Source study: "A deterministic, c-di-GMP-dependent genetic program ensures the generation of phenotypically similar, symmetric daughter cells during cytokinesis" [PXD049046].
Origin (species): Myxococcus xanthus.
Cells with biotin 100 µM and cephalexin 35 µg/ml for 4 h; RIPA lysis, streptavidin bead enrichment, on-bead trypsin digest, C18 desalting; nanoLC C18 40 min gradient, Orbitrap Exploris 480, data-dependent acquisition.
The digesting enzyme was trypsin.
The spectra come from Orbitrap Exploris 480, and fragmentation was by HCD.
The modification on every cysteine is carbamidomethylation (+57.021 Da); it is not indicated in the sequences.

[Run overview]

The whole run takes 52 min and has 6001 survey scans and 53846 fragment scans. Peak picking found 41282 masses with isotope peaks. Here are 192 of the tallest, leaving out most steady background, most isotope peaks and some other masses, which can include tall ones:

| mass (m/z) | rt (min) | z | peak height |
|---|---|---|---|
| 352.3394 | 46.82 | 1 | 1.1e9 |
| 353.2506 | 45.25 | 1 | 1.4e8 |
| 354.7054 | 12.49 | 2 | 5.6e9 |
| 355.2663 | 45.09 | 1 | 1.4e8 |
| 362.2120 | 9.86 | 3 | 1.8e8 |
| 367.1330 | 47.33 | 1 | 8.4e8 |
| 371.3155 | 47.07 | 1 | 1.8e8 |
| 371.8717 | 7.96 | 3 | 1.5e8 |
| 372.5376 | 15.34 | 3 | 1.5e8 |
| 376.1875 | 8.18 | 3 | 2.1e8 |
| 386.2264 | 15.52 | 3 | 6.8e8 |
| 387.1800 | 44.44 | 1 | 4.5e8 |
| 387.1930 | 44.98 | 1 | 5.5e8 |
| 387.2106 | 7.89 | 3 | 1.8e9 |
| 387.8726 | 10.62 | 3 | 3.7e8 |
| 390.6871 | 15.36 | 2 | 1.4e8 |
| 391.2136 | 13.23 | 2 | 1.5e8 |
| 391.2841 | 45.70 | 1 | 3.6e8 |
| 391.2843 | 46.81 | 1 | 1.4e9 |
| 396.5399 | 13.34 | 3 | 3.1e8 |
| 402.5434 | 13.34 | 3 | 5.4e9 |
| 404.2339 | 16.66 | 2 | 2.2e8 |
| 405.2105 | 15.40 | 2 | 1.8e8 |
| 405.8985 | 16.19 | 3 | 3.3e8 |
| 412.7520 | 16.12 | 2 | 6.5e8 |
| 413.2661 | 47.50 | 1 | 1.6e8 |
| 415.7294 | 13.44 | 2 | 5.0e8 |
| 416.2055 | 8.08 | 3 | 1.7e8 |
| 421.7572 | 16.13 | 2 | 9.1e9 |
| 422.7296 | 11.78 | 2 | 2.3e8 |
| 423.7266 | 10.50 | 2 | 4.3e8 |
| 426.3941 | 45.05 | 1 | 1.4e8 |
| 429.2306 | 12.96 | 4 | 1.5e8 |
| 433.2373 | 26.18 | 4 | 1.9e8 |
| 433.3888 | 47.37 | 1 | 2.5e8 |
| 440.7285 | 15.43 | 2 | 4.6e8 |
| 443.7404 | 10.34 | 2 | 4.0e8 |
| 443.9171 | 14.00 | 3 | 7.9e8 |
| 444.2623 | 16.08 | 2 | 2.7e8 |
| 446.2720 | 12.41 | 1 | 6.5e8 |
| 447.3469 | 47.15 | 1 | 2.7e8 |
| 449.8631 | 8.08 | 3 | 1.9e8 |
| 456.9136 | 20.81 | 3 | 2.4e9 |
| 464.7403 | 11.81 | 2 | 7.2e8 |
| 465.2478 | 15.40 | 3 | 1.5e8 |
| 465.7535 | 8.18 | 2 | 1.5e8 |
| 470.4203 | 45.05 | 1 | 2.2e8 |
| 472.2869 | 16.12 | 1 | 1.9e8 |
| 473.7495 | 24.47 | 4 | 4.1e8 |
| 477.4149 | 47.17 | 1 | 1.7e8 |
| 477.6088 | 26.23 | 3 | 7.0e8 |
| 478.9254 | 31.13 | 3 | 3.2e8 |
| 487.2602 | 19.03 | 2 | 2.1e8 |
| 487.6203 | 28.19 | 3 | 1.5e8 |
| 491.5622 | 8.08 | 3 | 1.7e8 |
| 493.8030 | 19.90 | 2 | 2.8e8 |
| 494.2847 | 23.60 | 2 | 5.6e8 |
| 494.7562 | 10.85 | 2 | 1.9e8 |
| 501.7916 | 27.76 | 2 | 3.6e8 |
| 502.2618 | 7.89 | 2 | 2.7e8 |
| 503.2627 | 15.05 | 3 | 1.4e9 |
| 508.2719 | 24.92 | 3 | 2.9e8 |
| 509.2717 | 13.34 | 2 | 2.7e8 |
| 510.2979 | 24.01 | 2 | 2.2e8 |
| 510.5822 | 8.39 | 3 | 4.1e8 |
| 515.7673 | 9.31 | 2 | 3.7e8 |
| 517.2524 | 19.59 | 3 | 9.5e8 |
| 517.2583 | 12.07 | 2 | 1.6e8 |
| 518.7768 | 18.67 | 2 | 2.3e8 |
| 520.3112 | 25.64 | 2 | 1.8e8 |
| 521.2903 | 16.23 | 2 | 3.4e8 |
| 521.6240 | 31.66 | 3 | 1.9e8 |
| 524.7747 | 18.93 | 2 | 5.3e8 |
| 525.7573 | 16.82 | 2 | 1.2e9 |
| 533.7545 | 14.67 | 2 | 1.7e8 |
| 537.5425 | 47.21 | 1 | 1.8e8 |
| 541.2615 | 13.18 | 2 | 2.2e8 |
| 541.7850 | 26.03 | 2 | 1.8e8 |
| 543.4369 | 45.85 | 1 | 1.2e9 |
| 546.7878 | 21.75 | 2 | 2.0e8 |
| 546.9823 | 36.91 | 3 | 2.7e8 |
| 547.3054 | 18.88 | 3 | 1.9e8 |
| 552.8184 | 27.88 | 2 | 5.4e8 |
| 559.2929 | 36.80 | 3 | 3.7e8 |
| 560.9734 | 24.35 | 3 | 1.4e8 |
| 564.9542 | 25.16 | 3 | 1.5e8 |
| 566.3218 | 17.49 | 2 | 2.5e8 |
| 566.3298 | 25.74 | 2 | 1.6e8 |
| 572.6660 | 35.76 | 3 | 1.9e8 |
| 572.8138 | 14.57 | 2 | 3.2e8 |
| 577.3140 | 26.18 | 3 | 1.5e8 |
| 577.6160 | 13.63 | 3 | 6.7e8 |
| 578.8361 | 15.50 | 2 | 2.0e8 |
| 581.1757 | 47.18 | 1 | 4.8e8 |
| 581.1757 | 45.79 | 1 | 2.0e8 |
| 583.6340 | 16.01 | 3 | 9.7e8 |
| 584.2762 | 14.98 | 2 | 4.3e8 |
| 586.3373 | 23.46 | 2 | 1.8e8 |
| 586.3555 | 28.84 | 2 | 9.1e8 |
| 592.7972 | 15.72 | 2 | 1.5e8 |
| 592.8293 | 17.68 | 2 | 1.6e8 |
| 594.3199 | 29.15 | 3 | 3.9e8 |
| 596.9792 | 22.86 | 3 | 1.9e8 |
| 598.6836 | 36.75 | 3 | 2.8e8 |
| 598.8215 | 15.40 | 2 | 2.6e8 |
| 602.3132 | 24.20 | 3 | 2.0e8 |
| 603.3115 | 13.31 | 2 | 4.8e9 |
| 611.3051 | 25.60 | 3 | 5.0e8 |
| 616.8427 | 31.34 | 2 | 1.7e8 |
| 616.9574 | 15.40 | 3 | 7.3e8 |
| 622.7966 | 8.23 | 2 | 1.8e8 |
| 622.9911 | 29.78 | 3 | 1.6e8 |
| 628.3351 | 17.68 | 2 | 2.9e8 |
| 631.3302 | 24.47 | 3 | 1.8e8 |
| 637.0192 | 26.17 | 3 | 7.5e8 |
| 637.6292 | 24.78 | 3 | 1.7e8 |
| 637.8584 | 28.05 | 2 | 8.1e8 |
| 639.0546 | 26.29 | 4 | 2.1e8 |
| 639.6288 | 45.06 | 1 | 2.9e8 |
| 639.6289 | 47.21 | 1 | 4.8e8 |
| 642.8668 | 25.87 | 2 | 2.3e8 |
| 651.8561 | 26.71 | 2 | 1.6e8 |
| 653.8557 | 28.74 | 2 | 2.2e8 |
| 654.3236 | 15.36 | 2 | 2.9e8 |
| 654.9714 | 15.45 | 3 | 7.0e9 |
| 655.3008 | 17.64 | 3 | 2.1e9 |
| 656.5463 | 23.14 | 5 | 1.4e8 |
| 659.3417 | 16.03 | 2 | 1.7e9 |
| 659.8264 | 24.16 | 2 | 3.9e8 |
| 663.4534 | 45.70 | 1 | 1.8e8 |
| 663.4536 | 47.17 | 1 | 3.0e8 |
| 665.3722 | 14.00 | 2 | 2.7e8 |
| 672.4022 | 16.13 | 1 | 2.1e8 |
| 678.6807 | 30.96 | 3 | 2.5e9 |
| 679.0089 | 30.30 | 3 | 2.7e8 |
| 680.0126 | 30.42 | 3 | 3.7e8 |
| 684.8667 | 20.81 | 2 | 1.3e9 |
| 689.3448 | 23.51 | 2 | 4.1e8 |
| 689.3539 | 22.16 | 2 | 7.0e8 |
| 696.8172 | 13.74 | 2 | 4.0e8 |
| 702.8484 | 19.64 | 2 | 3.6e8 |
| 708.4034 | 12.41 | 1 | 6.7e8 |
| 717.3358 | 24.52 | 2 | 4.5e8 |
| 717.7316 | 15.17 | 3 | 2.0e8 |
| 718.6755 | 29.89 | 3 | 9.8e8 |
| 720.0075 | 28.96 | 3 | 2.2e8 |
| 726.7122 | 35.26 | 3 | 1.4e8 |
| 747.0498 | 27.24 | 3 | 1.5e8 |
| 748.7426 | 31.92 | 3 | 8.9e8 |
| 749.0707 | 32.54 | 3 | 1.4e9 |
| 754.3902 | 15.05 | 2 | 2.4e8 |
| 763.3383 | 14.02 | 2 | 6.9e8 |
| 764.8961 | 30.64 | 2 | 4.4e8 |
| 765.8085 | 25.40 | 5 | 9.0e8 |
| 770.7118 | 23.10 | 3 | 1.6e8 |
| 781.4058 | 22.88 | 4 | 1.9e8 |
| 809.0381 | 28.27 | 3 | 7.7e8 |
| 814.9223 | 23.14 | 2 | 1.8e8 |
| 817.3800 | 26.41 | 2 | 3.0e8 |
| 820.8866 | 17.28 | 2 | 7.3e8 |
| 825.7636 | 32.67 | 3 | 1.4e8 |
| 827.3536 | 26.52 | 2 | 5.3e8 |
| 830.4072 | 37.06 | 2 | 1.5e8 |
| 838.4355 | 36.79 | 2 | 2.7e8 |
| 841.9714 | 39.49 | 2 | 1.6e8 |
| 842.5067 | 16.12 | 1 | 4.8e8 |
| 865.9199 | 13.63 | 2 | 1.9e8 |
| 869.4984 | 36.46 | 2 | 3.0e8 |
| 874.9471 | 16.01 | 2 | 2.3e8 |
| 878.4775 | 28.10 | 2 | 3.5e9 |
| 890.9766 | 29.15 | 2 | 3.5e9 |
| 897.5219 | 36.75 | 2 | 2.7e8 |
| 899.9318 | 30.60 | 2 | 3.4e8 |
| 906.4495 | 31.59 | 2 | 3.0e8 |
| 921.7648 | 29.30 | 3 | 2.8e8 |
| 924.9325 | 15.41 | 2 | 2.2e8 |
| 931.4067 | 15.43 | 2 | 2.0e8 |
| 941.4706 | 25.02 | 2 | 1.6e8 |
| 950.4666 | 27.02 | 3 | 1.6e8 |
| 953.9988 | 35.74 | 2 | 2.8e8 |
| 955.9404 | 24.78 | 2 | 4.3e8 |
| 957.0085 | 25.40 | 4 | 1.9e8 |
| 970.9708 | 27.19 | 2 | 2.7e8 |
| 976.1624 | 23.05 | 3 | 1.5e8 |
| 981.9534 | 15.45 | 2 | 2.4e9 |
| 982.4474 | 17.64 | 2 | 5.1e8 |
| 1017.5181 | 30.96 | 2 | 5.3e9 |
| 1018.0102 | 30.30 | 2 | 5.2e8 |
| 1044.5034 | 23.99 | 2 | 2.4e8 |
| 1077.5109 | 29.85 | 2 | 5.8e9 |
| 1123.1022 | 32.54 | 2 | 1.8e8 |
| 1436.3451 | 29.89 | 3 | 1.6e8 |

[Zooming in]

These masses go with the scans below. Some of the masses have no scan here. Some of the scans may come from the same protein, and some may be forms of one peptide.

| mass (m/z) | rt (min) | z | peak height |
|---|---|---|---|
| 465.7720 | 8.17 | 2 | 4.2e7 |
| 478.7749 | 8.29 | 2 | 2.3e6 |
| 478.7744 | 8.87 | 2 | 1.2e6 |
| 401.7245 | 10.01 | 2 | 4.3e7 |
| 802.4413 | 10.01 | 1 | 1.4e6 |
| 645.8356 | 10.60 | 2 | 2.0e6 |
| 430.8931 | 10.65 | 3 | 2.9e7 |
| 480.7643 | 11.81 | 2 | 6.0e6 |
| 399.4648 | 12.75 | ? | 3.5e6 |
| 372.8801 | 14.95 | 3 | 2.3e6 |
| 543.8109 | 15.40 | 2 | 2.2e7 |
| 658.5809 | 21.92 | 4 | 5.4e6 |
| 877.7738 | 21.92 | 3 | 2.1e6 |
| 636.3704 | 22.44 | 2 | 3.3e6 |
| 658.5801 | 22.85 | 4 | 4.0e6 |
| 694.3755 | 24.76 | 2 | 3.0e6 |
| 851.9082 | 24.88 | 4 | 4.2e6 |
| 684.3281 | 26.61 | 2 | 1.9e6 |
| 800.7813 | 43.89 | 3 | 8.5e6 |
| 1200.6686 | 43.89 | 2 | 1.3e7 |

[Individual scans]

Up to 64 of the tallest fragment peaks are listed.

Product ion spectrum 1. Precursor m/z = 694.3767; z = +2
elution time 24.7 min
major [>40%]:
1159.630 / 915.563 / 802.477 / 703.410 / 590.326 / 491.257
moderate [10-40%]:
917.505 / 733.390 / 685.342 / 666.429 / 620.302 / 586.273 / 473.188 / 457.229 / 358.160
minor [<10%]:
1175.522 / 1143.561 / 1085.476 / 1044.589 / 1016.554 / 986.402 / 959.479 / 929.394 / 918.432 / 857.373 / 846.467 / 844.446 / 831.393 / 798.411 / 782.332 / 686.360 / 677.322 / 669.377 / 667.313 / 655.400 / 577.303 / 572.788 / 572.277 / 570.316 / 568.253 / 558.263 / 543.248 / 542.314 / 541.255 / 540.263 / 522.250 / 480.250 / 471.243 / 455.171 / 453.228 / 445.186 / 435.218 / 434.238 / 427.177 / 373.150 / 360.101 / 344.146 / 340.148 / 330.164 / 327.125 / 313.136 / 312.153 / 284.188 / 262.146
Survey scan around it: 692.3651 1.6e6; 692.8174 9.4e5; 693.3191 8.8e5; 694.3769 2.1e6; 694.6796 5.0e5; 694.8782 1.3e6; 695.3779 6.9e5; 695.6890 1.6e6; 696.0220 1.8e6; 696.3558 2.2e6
Candidate: DLN[Deamidated]EIVLVGGTTR
ID confidence: 99%
From: Chaperone protein DnaK (dnaK, Q1D7I0)
Peak assignments: LN[Deamidated]E-H2O internal at 340.148 | b3+ at 344.146 | LN[Deamidated]E internal at 358.160 | y4+ at 434.238 | N[Deamidated]EIV internal at 457.229 | LN[Deamidated]EI internal at 471.243 | b4+ at 473.188 | y5+ at 491.257 | b5+ at 586.273 | y6+ at 590.326 | b6+ at 685.342 | y7+ at 703.410 | y8+ at 802.477 | y9+ at 915.563 | y11+ at 1159.630

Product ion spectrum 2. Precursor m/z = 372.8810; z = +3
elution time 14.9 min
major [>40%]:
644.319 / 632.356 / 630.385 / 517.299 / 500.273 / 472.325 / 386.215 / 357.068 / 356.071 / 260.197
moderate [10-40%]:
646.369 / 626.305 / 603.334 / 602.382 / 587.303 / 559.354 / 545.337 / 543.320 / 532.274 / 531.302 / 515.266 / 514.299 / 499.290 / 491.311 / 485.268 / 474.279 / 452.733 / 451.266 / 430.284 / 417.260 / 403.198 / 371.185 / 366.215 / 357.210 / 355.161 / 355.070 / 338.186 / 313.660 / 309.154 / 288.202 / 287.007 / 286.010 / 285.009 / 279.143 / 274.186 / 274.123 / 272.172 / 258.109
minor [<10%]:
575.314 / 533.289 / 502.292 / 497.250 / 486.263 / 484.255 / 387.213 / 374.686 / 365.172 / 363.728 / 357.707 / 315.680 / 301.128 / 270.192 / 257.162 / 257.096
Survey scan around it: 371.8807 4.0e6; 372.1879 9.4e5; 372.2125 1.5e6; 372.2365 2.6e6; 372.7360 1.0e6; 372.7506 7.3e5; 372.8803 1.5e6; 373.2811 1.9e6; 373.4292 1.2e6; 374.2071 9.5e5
Candidate: RLFGKEPNR
ID confidence: 90%
From: Chaperone protein DnaK (dnaK, Q1D7I0)
Peak assignments: b2+ at 270.192 | b6-H2O++ at 357.210 | b6-NH3++ at 357.707 | b6++ at 366.215 | y3+ at 386.215 | b3+ at 417.260 | b4+ at 474.279 | y4-H2O+ at 497.250 | y4+ at 515.266 | b5+ at 602.382

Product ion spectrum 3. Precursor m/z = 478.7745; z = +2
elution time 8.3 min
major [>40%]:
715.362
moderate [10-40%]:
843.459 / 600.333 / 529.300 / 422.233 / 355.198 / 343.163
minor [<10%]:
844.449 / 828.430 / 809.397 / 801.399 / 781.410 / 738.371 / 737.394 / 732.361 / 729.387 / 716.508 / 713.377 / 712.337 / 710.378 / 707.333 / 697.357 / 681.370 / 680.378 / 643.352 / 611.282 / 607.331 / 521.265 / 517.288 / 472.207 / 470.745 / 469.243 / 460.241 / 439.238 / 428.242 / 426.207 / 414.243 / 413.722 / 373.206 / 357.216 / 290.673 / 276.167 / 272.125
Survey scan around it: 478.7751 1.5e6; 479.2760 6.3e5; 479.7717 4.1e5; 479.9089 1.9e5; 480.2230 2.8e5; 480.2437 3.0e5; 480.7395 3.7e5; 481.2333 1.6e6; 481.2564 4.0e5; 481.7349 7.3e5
Candidate: LKDAGVEPK
ID confidence: 99%
From: Chaperone protein DnaK (dnaK, Q1D7I0)
Peak assignments: DAGV internal at 343.163 | y3-H2O+ at 355.198 | b3+ at 357.216 | y3+ at 373.206 | y8-NH3++ at 413.722 | y8++ at 422.233 | y5+ at 529.300 | y6+ at 600.333 | y7-H2O+ at 697.357 | b7+ at 713.377 | y7+ at 715.362 | y8+ at 843.459

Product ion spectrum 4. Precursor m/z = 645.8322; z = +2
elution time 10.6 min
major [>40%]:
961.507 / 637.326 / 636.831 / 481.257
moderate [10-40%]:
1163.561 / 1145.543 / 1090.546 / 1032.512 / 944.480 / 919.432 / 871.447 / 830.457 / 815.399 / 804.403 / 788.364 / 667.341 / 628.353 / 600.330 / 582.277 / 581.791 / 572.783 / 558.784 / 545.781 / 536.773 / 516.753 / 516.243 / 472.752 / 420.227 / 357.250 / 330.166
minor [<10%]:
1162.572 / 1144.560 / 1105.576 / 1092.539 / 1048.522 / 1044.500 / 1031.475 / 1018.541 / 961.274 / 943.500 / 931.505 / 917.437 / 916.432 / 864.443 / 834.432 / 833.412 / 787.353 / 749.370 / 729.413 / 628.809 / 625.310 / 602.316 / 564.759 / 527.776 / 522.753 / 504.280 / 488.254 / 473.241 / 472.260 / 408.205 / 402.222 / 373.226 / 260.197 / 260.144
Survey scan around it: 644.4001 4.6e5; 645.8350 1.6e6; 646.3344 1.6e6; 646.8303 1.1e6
Candidate: SLEPCRKCLK
ID confidence: 90%
From: Chaperone protein DnaK (dnaK, Q1D7I0)
Peak assignments: y2+ at 260.197 | b3+ at 330.166 | y3+ at 420.227 | y7++ at 481.257 | b8++ at 516.243 | y8-H2O++ at 536.773 | y8++ at 545.781 | b9++ at 572.783 | y9++ at 602.316 | p-H2O++ at 636.831 | p-NH3++ at 637.326 | PCRKCL internal at 815.399 | b7+ at 871.447 | y7-NH3+ at 944.480 | y7+ at 961.507 | b8+ at 1031.475 | y8+ at 1090.546 | b9+ at 1144.560

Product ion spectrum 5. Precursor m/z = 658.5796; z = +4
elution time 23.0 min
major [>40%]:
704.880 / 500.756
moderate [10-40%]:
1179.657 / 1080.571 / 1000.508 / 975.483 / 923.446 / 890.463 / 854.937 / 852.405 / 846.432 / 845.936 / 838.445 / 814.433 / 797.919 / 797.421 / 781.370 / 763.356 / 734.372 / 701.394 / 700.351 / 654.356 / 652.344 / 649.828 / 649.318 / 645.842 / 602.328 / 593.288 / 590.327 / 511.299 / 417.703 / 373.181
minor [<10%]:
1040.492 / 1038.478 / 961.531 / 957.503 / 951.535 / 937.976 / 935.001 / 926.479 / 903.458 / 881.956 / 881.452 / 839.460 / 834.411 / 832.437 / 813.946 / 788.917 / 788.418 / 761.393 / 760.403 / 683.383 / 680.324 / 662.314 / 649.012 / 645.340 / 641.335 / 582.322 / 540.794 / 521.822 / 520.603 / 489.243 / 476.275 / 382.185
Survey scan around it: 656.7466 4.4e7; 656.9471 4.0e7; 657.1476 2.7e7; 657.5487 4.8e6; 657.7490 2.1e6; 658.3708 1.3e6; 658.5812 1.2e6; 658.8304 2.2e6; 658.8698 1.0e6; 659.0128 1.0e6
Candidate: KSETFSTAADGQTQVEIHVLQGER
ID confidence: 99%
From: Chaperone protein DnaK (dnaK, Q1D7I0)
Peak assignments: b7-H2O++ at 382.185 | b8-H2O++ at 417.703 | y8++ at 476.275 | y4+ at 489.243 | y9++ at 540.794 | y10++ at 590.327 | b5+ at 593.288 | y5+ at 602.328 | y11-H2O++ at 645.340 | y11-NH3++ at 645.842 | y11++ at 654.356 | b6-H2O+ at 662.314 | b6+ at 680.324 | y6-H2O+ at 683.383 | y6+ at 701.394 | y12++ at 704.880 | y13-NH3++ at 760.403 | b7-H2O+ at 763.356 | b7+ at 781.370 | y14-H2O++ at 788.418 | y14-NH3++ at 788.917 | y14++ at 797.421 | y14++ isotope at 797.919 | b8-H2O+ at 834.411 | y7+ at 838.445 | y15-H2O++ at 845.936 | y15-NH3++ at 846.432 | b8+ at 852.405 | y15++ at 854.937 | y16-H2O++ at 881.452 | y16-NH3++ at 881.956 | y16++ at 890.463 | b9+ at 923.446 | y8+ at 951.535 | b10+ at 1038.478 | y9+ at 1080.571 | y10+ at 1179.657

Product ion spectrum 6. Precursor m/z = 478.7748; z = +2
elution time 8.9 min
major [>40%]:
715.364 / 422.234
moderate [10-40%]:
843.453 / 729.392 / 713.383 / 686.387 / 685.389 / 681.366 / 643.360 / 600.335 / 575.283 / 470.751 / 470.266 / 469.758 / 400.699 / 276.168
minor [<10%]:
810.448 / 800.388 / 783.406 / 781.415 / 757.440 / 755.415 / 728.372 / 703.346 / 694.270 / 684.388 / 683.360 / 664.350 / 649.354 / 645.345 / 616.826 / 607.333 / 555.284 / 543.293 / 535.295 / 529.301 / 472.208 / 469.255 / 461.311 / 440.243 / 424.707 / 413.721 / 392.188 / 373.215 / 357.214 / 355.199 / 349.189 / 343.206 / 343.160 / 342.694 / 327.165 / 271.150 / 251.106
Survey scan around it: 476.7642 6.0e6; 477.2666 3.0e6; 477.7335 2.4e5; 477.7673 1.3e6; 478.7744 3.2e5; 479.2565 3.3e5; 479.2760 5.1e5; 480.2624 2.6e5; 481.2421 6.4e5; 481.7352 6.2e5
The same precursor as scan 3. Shared peaks include that scan's b3+, b7+, y3+, y5+, y6+, y7+, y8+ and y8++.
Candidate: LKDAGVEPK
ID confidence: 99%
From: Chaperone protein DnaK (dnaK, Q1D7I0)
Peak assignments: DAGV internal at 343.160 | y3-H2O+ at 355.199 | b3+ at 357.214 | y3+ at 373.215 | y8-NH3++ at 413.721 | y8++ at 422.234 | p-NH3++ at 470.266 | y5+ at 529.301 | y6+ at 600.335 | a7+ at 685.389 | b7+ at 713.383 | y7+ at 715.364 | b8+ at 810.448 | y8+ at 843.453

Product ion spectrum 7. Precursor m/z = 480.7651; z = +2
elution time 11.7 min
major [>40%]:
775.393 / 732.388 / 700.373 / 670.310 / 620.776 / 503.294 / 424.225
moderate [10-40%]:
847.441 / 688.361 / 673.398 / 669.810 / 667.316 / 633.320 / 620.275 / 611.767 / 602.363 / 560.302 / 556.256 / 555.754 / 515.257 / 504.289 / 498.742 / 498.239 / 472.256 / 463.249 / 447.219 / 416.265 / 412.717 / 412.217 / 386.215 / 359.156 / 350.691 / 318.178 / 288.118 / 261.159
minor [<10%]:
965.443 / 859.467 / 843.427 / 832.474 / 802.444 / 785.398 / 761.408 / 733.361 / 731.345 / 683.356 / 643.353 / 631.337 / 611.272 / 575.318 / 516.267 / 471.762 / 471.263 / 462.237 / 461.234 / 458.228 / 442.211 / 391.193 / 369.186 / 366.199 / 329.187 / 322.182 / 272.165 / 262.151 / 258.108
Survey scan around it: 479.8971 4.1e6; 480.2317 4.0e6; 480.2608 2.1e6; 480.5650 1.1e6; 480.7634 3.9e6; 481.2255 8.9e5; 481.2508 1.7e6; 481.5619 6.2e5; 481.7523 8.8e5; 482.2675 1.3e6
Compared with scan 2, the neutral mass is about 156.11 Da lighter. Shared peaks include scan 2's y3+ and y4+. Shifted by that mass: scan 2's b3+ to 261.159 (b2+ here), b4+ to 318.178 (b3+ here).
Candidate: LFGKEPNR
ID confidence: 99%
From: Chaperone protein DnaK (dnaK, Q1D7I0)
Peak assignments: b2+ at 261.159 | b3+ at 318.178 | y5++ at 322.182 | y6++ at 350.691 | y3-NH3+ at 369.186 | y3+ at 386.215 | GKEP internal at 412.217 | y7++ at 424.225 | FGKE internal at 462.237 | p-H2O++ at 471.762 | p-NH3++ at 472.256 | y4+ at 515.257 | b5+ at 575.318 | y5+ at 643.353 | y6+ at 700.373 | y7+ at 847.441

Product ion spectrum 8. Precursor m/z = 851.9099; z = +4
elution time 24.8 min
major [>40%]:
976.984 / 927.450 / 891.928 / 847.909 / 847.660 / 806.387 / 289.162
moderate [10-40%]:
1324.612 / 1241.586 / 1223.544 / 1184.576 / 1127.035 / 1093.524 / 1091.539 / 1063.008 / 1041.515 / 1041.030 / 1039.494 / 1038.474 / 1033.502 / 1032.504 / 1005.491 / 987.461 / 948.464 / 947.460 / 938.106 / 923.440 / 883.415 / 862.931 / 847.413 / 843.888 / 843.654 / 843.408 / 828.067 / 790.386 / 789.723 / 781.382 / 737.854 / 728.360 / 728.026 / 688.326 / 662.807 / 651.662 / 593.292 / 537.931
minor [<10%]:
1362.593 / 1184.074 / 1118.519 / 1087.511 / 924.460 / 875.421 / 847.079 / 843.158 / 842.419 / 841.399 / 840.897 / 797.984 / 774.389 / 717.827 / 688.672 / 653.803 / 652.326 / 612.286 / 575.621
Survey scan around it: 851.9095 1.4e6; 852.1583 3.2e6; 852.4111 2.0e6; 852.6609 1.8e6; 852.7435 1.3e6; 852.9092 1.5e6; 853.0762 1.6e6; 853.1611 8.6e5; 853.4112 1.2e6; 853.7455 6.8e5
Against scan 5, the neutral mass is about 773.32 Da heavier. Recurring here: that scan's b5+, b7+, b9+ and b10+. Moved by the same mass, divided by the ion's charge: scan 5's y8++ to 862.931 (y15++ here), y9++ to 927.450 (y16++ here), y10++ to 976.984 (y17++ here), y11++ to 1041.030 (y18++ here), y12++ to 1091.539 (y19++ here).
Candidate: KSETFSTAADGQTQVEIHVLQGEREMAGDNR
ID confidence: 90%
From: Chaperone protein DnaK (dnaK, Q1D7I0)
Peak assignments: y2+ at 289.162 | y14+++ at 537.931 | y15+++ at 575.621 | b5+ at 593.292 | b12++ at 612.286 | y17+++ at 651.662 | b13-H2O++ at 653.803 | b13++ at 662.807 | y12++ at 688.326 | b14-H2O++ at 717.827 | y19+++ at 728.026 | y19+++ isotope at 728.360 | y13++ at 737.854 | b7+ at 781.382 | y21+++ at 789.723 | y14++ at 806.387 | y22+++ at 828.067 | b16++ at 840.897 | b16++ isotope at 841.399 | p-H2O++++ at 847.413 | p-NH3++++ at 847.660 | p-NH3++++ isotope at 847.909 | y15++ at 862.931 | y24+++ at 875.421 | b9+ at 923.440 | y16++ at 927.450 | y26+++ at 938.106 | y17++ at 976.984 | y18-NH3++ at 1032.504 | b10+ at 1038.474 | b29+++ at 1039.494 | y18++ at 1041.030 | y19++ at 1091.539 | y21++ at 1184.074 | y21++ isotope at 1184.576 | b12+ at 1223.544 | y22++ at 1241.586 | b13+ at 1324.612

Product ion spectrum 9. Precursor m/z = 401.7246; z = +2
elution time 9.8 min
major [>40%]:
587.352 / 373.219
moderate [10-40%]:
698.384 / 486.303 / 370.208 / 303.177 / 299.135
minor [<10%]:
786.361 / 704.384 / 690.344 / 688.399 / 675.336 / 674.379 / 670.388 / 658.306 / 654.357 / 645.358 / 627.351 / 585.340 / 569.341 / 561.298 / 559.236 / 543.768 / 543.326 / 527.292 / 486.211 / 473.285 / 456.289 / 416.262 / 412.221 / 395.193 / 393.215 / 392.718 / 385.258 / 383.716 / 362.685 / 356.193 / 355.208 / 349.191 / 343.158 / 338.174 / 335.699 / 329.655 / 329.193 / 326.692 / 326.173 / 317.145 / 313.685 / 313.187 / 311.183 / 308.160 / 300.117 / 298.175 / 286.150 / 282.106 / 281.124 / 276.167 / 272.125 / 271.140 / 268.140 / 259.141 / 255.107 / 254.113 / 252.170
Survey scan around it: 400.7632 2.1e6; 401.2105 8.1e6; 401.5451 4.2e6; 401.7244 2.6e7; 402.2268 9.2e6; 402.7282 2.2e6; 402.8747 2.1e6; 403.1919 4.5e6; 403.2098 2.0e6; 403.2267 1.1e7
Candidate: NTTIPTR
ID confidence: 99%
From: Chaperone protein DnaK (dnaK, Q1D7I0)
Peak assignments: y2-NH3+ at 259.141 | y2+ at 276.167 | b3-H2O+ at 299.135 | b3-NH3+ at 300.117 | b3+ at 317.145 | y6-H2O++ at 335.699 | y3-H2O+ at 355.208 | y3-NH3+ at 356.193 | y3+ at 373.219 | p-H2O++ at 392.718 | p-NH3++ at 393.215 | b4-H2O+ at 412.221 | y4+ at 486.303 | y5-H2O+ at 569.341 | y5+ at 587.352 | y6-H2O+ at 670.388 | y6+ at 688.399

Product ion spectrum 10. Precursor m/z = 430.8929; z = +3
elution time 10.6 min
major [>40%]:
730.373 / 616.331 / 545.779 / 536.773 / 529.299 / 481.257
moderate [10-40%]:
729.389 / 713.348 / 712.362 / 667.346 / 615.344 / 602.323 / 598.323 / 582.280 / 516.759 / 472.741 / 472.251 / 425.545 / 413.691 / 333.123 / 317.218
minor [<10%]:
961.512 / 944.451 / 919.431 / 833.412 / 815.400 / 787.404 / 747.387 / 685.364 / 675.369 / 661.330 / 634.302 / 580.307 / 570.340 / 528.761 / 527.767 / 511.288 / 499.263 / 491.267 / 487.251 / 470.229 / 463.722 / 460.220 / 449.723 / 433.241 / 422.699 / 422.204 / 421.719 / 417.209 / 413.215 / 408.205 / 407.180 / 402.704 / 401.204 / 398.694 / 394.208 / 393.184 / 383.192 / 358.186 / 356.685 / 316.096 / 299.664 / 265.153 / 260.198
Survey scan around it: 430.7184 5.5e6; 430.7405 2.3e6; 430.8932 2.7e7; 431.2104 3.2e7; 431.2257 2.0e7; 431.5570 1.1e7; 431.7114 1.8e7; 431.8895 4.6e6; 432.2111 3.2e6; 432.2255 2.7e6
Same neutral mass as scan 4, at another charge and at about the same time. The peaks in common include that scan's y2+, y7+, y7++, y8++ and y9++.
Candidate: SLEPCRKCLK
ID confidence: 90%
From: Chaperone protein DnaK (dnaK, Q1D7I0)
Peak assignments: y2+ at 260.198 | y7-NH3++ at 472.741 | y7++ at 481.257 | y8-H2O++ at 536.773 | y8++ at 545.779 | y9++ at 602.323 | PCRKCL internal at 815.400 | y7+ at 961.512
Apparently also in the isolation window: MNSPNGLK/2 at m/z 430.72, with y3+ at 317.218 | b3+ at 333.123 | y6+ at 615.344 | y7+ at 729.389

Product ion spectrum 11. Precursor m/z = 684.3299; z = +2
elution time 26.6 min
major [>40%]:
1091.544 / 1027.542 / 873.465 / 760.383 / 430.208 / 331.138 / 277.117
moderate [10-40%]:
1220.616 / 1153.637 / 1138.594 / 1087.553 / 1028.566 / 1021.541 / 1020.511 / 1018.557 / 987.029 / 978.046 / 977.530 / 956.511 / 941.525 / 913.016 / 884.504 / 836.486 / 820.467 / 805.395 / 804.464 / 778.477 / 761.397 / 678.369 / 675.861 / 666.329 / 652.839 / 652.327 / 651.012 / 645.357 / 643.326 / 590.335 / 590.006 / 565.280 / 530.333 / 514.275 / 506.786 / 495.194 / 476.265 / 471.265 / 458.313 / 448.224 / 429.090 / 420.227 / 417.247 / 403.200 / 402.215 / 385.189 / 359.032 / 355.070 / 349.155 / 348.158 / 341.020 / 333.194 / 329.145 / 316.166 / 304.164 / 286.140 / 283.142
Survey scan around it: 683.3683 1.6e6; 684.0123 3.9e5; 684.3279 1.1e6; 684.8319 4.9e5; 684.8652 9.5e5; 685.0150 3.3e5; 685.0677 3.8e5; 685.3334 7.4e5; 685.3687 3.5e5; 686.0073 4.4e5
Candidate: FEAM[Oxidation]IDDLIER
ID confidence: 99%
From: Chaperone protein DnaK (dnaK, Q1D7I0)
Peak assignments: b2+ at 277.117 | y2+ at 304.164 | b3+ at 348.158 | y3+ at 417.247 | b4+ at 495.194 | y4+ at 530.333 | y5+ at 645.357 | y6+ at 760.383 | y7+ at 873.465 | y8-CH4SO+ at 956.511 | y8+ at 1020.511 | y9-CH4SO+ at 1027.542 | y9+ at 1091.544
Apparently also in the isolation window: ADVAAHITGTVWK/2 at m/z 684.87, with b3+ at 286.140 | y2+ at 333.194 | y5+ at 590.335 | y7+ at 804.464 | y8+ at 941.525

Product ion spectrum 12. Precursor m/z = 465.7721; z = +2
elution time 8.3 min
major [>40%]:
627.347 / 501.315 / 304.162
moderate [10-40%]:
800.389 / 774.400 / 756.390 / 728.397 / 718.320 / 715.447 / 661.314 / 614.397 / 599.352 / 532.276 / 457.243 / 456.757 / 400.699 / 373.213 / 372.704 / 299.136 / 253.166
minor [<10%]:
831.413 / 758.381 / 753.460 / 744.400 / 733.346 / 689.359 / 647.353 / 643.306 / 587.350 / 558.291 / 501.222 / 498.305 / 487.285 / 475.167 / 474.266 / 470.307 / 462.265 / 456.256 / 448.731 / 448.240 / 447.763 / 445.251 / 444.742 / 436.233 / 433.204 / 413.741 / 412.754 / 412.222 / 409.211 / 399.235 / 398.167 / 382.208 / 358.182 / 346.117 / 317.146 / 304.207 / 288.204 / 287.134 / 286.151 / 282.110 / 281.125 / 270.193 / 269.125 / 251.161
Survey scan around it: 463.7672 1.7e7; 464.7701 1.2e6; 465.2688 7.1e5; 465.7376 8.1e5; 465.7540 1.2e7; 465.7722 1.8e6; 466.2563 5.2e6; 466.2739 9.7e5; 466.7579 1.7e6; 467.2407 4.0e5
Candidate: NTTIPTRK
ID confidence: 45%
From: Chaperone protein DnaK (dnaK, Q1D7I0), if the peptide is right
Peak assignments: y4++ at 251.161 | b3-H2O+ at 299.136 | b3+ at 317.146 | b4-H2O+ at 412.222 | y4+ at 501.315 | y5+ at 614.397 | y6+ at 715.447

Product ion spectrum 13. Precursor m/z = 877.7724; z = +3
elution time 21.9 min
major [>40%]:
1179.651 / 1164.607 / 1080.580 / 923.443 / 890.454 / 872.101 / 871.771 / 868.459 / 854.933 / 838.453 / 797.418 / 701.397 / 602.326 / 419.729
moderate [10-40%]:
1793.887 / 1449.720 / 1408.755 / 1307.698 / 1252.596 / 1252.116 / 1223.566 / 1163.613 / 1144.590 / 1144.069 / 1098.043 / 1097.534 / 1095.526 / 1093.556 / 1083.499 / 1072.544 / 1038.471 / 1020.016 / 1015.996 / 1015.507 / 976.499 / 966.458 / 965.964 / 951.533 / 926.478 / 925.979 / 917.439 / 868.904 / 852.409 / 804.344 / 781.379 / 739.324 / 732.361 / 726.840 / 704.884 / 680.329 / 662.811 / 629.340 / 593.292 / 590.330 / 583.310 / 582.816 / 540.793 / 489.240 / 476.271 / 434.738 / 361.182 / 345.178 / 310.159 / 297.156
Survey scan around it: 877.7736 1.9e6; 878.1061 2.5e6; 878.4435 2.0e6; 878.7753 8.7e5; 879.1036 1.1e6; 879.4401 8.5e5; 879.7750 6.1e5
The same neutral mass as scan 5, in a different charge state. Recurring here: scan 5's y9+, y9++, y10+, y10++, y12++, y14++, y15++ and y16++.
Candidate: KSETFSTAADGQTQVEIHVLQGER
ID confidence: 99%
From: Chaperone protein DnaK (dnaK, Q1D7I0)
Peak assignments: b3+ at 345.178 | y3+ at 361.182 | y7++ at 419.729 | y8++ at 476.271 | y4+ at 489.240 | y9++ at 540.793 | y10++ at 590.330 | b5+ at 593.292 | y5+ at 602.326 | b13++ at 662.811 | b6+ at 680.329 | y6+ at 701.397 | y12++ at 704.884 | b14++ at 726.840 | b7+ at 781.379 | y14++ at 797.418 | y7+ at 838.453 | b8+ at 852.409 | y15++ at 854.933 | p-H2O+++ at 871.771 | p-NH3+++ at 872.101 | y16++ at 890.454 | b9+ at 923.443 | y17++ at 925.979 | y17++ isotope at 926.478 | y8+ at 951.533 | b18++ at 965.964 | b18++ isotope at 966.458 | y18++ at 976.499 | b19++ at 1015.507 | y19++ at 1020.016 | b10+ at 1038.471 | y9+ at 1080.580 | y20++ at 1093.556 | y21++ at 1144.069 | y10+ at 1179.651 | b12+ at 1223.566 | y23++ at 1252.116 | y11+ at 1307.698 | y12+ at 1408.755 | b17+ at 1793.887

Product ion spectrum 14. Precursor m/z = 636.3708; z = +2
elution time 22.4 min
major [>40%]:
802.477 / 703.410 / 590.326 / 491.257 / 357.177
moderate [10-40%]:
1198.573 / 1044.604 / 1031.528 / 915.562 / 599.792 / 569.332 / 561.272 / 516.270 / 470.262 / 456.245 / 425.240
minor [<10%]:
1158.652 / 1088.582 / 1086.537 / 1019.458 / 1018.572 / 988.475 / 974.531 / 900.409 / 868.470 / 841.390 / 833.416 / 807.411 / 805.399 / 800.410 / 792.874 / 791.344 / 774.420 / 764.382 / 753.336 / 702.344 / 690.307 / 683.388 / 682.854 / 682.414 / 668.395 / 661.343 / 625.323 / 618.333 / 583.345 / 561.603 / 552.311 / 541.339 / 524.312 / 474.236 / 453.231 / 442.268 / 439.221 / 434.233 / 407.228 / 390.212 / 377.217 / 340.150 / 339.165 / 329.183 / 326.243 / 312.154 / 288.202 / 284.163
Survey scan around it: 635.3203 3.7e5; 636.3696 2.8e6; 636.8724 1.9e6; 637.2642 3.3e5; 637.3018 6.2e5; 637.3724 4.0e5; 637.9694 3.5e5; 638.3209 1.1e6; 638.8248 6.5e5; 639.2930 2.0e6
Relative to scan 1, the neutral mass is about 116.01 Da lighter. Shared peaks include that scan's y4+, y5+, y6+, y7+, y8+ and y9+. Shifted by that mass: scan 1's b4+ to 357.177 (b3+ here), b5+ to 470.262 (b4+ here), b6+ to 569.332 (b5+ here).
Candidate: LNEIVLVGGTTR
ID confidence: 99%
From: Chaperone protein DnaK (dnaK, Q1D7I0)
Peak assignments: IVL internal at 326.243 | a3+ at 329.183 | b3-H2O+ at 339.165 | b3-NH3+ at 340.150 | b3+ at 357.177 | y3+ at 377.217 | y4+ at 434.233 | a4+ at 442.268 | b4-NH3+ at 453.231 | NEIV internal at 456.245 | b4+ at 470.262 | y5-NH3+ at 474.236 | y5+ at 491.257 | b5+ at 569.332 | y6+ at 590.326 | b6+ at 682.414 | y7+ at 703.410 | y8+ at 802.477 | y9+ at 915.562 | y10+ at 1044.604 | y11+ at 1158.652

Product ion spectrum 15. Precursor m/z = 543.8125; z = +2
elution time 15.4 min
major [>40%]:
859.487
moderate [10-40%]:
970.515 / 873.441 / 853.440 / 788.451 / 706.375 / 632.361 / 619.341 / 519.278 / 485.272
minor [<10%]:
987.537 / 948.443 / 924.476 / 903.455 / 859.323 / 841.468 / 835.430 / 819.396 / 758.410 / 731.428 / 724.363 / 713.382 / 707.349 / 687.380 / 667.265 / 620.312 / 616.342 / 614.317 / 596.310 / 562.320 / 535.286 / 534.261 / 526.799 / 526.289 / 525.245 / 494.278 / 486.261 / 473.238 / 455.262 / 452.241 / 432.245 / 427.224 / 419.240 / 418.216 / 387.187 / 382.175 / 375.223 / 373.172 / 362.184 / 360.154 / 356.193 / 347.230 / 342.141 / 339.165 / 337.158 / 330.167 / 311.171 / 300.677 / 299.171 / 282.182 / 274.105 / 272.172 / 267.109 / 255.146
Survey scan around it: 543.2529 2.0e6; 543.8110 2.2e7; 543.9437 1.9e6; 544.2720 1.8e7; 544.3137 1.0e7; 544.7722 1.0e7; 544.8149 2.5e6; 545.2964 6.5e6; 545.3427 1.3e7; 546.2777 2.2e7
Candidate: VQAGVLSGEVK
ID confidence: 99%
From: Chaperone protein DnaK (dnaK, Q1D7I0)
Peak assignments: SGE internal at 274.105 | b3+ at 299.171 | b4-NH3+ at 339.165 | b4+ at 356.193 | SGEV internal at 373.172 | y3+ at 375.223 | LSGE internal at 387.187 | y4+ at 432.245 | b5+ at 455.262 | y10-H2O++ at 485.272 | y10++ at 494.278 | y5+ at 519.278 | y6+ at 632.361 | y7+ at 731.428 | y8+ at 788.451 | y9-H2O+ at 841.468 | y9+ at 859.487 | y10-NH3+ at 970.515 | y10+ at 987.537

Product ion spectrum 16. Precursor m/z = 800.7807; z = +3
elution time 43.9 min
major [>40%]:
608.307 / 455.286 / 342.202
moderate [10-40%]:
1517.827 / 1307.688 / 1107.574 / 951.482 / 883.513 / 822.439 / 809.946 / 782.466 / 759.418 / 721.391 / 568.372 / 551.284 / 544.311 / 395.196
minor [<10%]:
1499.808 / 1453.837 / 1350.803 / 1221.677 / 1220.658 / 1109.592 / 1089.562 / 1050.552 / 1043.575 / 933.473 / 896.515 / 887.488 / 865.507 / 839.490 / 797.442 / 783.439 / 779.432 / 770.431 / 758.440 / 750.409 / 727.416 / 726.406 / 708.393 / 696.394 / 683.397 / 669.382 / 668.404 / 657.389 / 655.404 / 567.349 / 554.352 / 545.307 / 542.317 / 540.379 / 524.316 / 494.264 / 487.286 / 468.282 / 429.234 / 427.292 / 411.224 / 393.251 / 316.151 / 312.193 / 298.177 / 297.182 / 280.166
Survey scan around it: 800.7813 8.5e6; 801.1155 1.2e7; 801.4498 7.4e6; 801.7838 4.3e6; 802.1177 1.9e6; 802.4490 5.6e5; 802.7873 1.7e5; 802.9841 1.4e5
Candidate: DILLLDVTPLSLGVETLGGVM[Oxidation]TK
ID confidence: 99%
From: Chaperone protein DnaK (dnaK, Q1D7I0)
Peak assignments: VTP-H2O internal at 280.166 | VTP internal at 298.177 | TPL internal at 312.193 | DVT internal at 316.151 | b3+ at 342.202 | y3+ at 395.196 | a4+ at 427.292 | LDVT internal at 429.234 | b4+ at 455.286 | PLSLG internal at 468.282 | y5-CH4SO+ at 487.286 | y4+ at 494.264 | a5+ at 540.379 | y6-CH4SO+ at 544.311 | y5+ at 551.284 | PLSLGV internal at 567.349 | b5+ at 568.372 | y6+ at 608.307 | a6+ at 655.404 | y7-CH4SO+ at 657.389 | b6+ at 683.397 | y7+ at 721.391 | y15-CH4SO++ at 727.416 | y15-H2O++ at 750.409 | y8-CH4SO+ at 758.440 | y15++ at 759.418 | b7+ at 782.466 | y16++ at 809.946 | y8+ at 822.439 | b8-H2O+ at 865.507 | b8+ at 883.513 | y9-CH4SO+ at 887.488 | y9-H2O+ at 933.473 | y9+ at 951.482 | y11-CH4SO+ at 1043.575 | y10+ at 1050.552 | y11-H2O+ at 1089.562 | y11+ at 1107.574 | y12+ at 1220.658 | y13+ at 1307.688 | y15-H2O+ at 1499.808 | y15+ at 1517.827

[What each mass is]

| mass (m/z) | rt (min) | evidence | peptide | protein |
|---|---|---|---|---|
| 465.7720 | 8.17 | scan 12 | NTTIPTRK (only a guess) | dnaK, if the peptide is right |
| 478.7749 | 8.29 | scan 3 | LKDAGVEPK | dnaK |
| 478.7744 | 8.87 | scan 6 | LKDAGVEPK | dnaK |
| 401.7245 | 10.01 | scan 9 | NTTIPTR | dnaK |
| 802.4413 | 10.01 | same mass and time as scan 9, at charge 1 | NTTIPTR | dnaK |
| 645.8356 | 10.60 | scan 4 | SLEPCRKCLK | dnaK |
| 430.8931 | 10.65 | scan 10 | SLEPCRKCLK | dnaK |
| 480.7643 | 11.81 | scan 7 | LFGKEPNR | dnaK |
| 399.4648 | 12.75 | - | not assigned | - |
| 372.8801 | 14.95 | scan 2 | RLFGKEPNR | dnaK |
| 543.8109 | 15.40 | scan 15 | VQAGVLSGEVK | dnaK |
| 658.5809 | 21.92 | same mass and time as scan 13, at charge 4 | KSETFSTAADGQTQVEIHVLQGER | dnaK |
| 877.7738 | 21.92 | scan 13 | KSETFSTAADGQTQVEIHVLQGER | dnaK |
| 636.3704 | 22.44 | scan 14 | LNEIVLVGGTTR | dnaK |
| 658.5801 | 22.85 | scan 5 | KSETFSTAADGQTQVEIHVLQGER | dnaK |
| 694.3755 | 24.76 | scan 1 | DLN[Deamidated]EIVLVGGTTR | dnaK |
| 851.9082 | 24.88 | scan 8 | KSETFSTAADGQTQVEIHVLQGEREMAGDNR | dnaK |
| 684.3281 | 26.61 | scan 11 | FEAM[Oxidation]IDDLIER | dnaK |
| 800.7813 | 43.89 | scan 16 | DILLLDVTPLSLGVETLGGVM[Oxidation]TK | dnaK |
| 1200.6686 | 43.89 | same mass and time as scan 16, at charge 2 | DILLLDVTPLSLGVETLGGVM[Oxidation]TK | dnaK |

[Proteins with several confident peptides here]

- Scans 1, 2, 3, 4, 5, 6, 7, 8, 9, 10, 11, 13, 14, 15 and 16: 12 peptides of Chaperone protein DnaK (dnaK, Q1D7I0). These scans cover residues 298-338, 348-356, 370-403 and 408-445 of its 636 residues. Scan 12 may belong here too.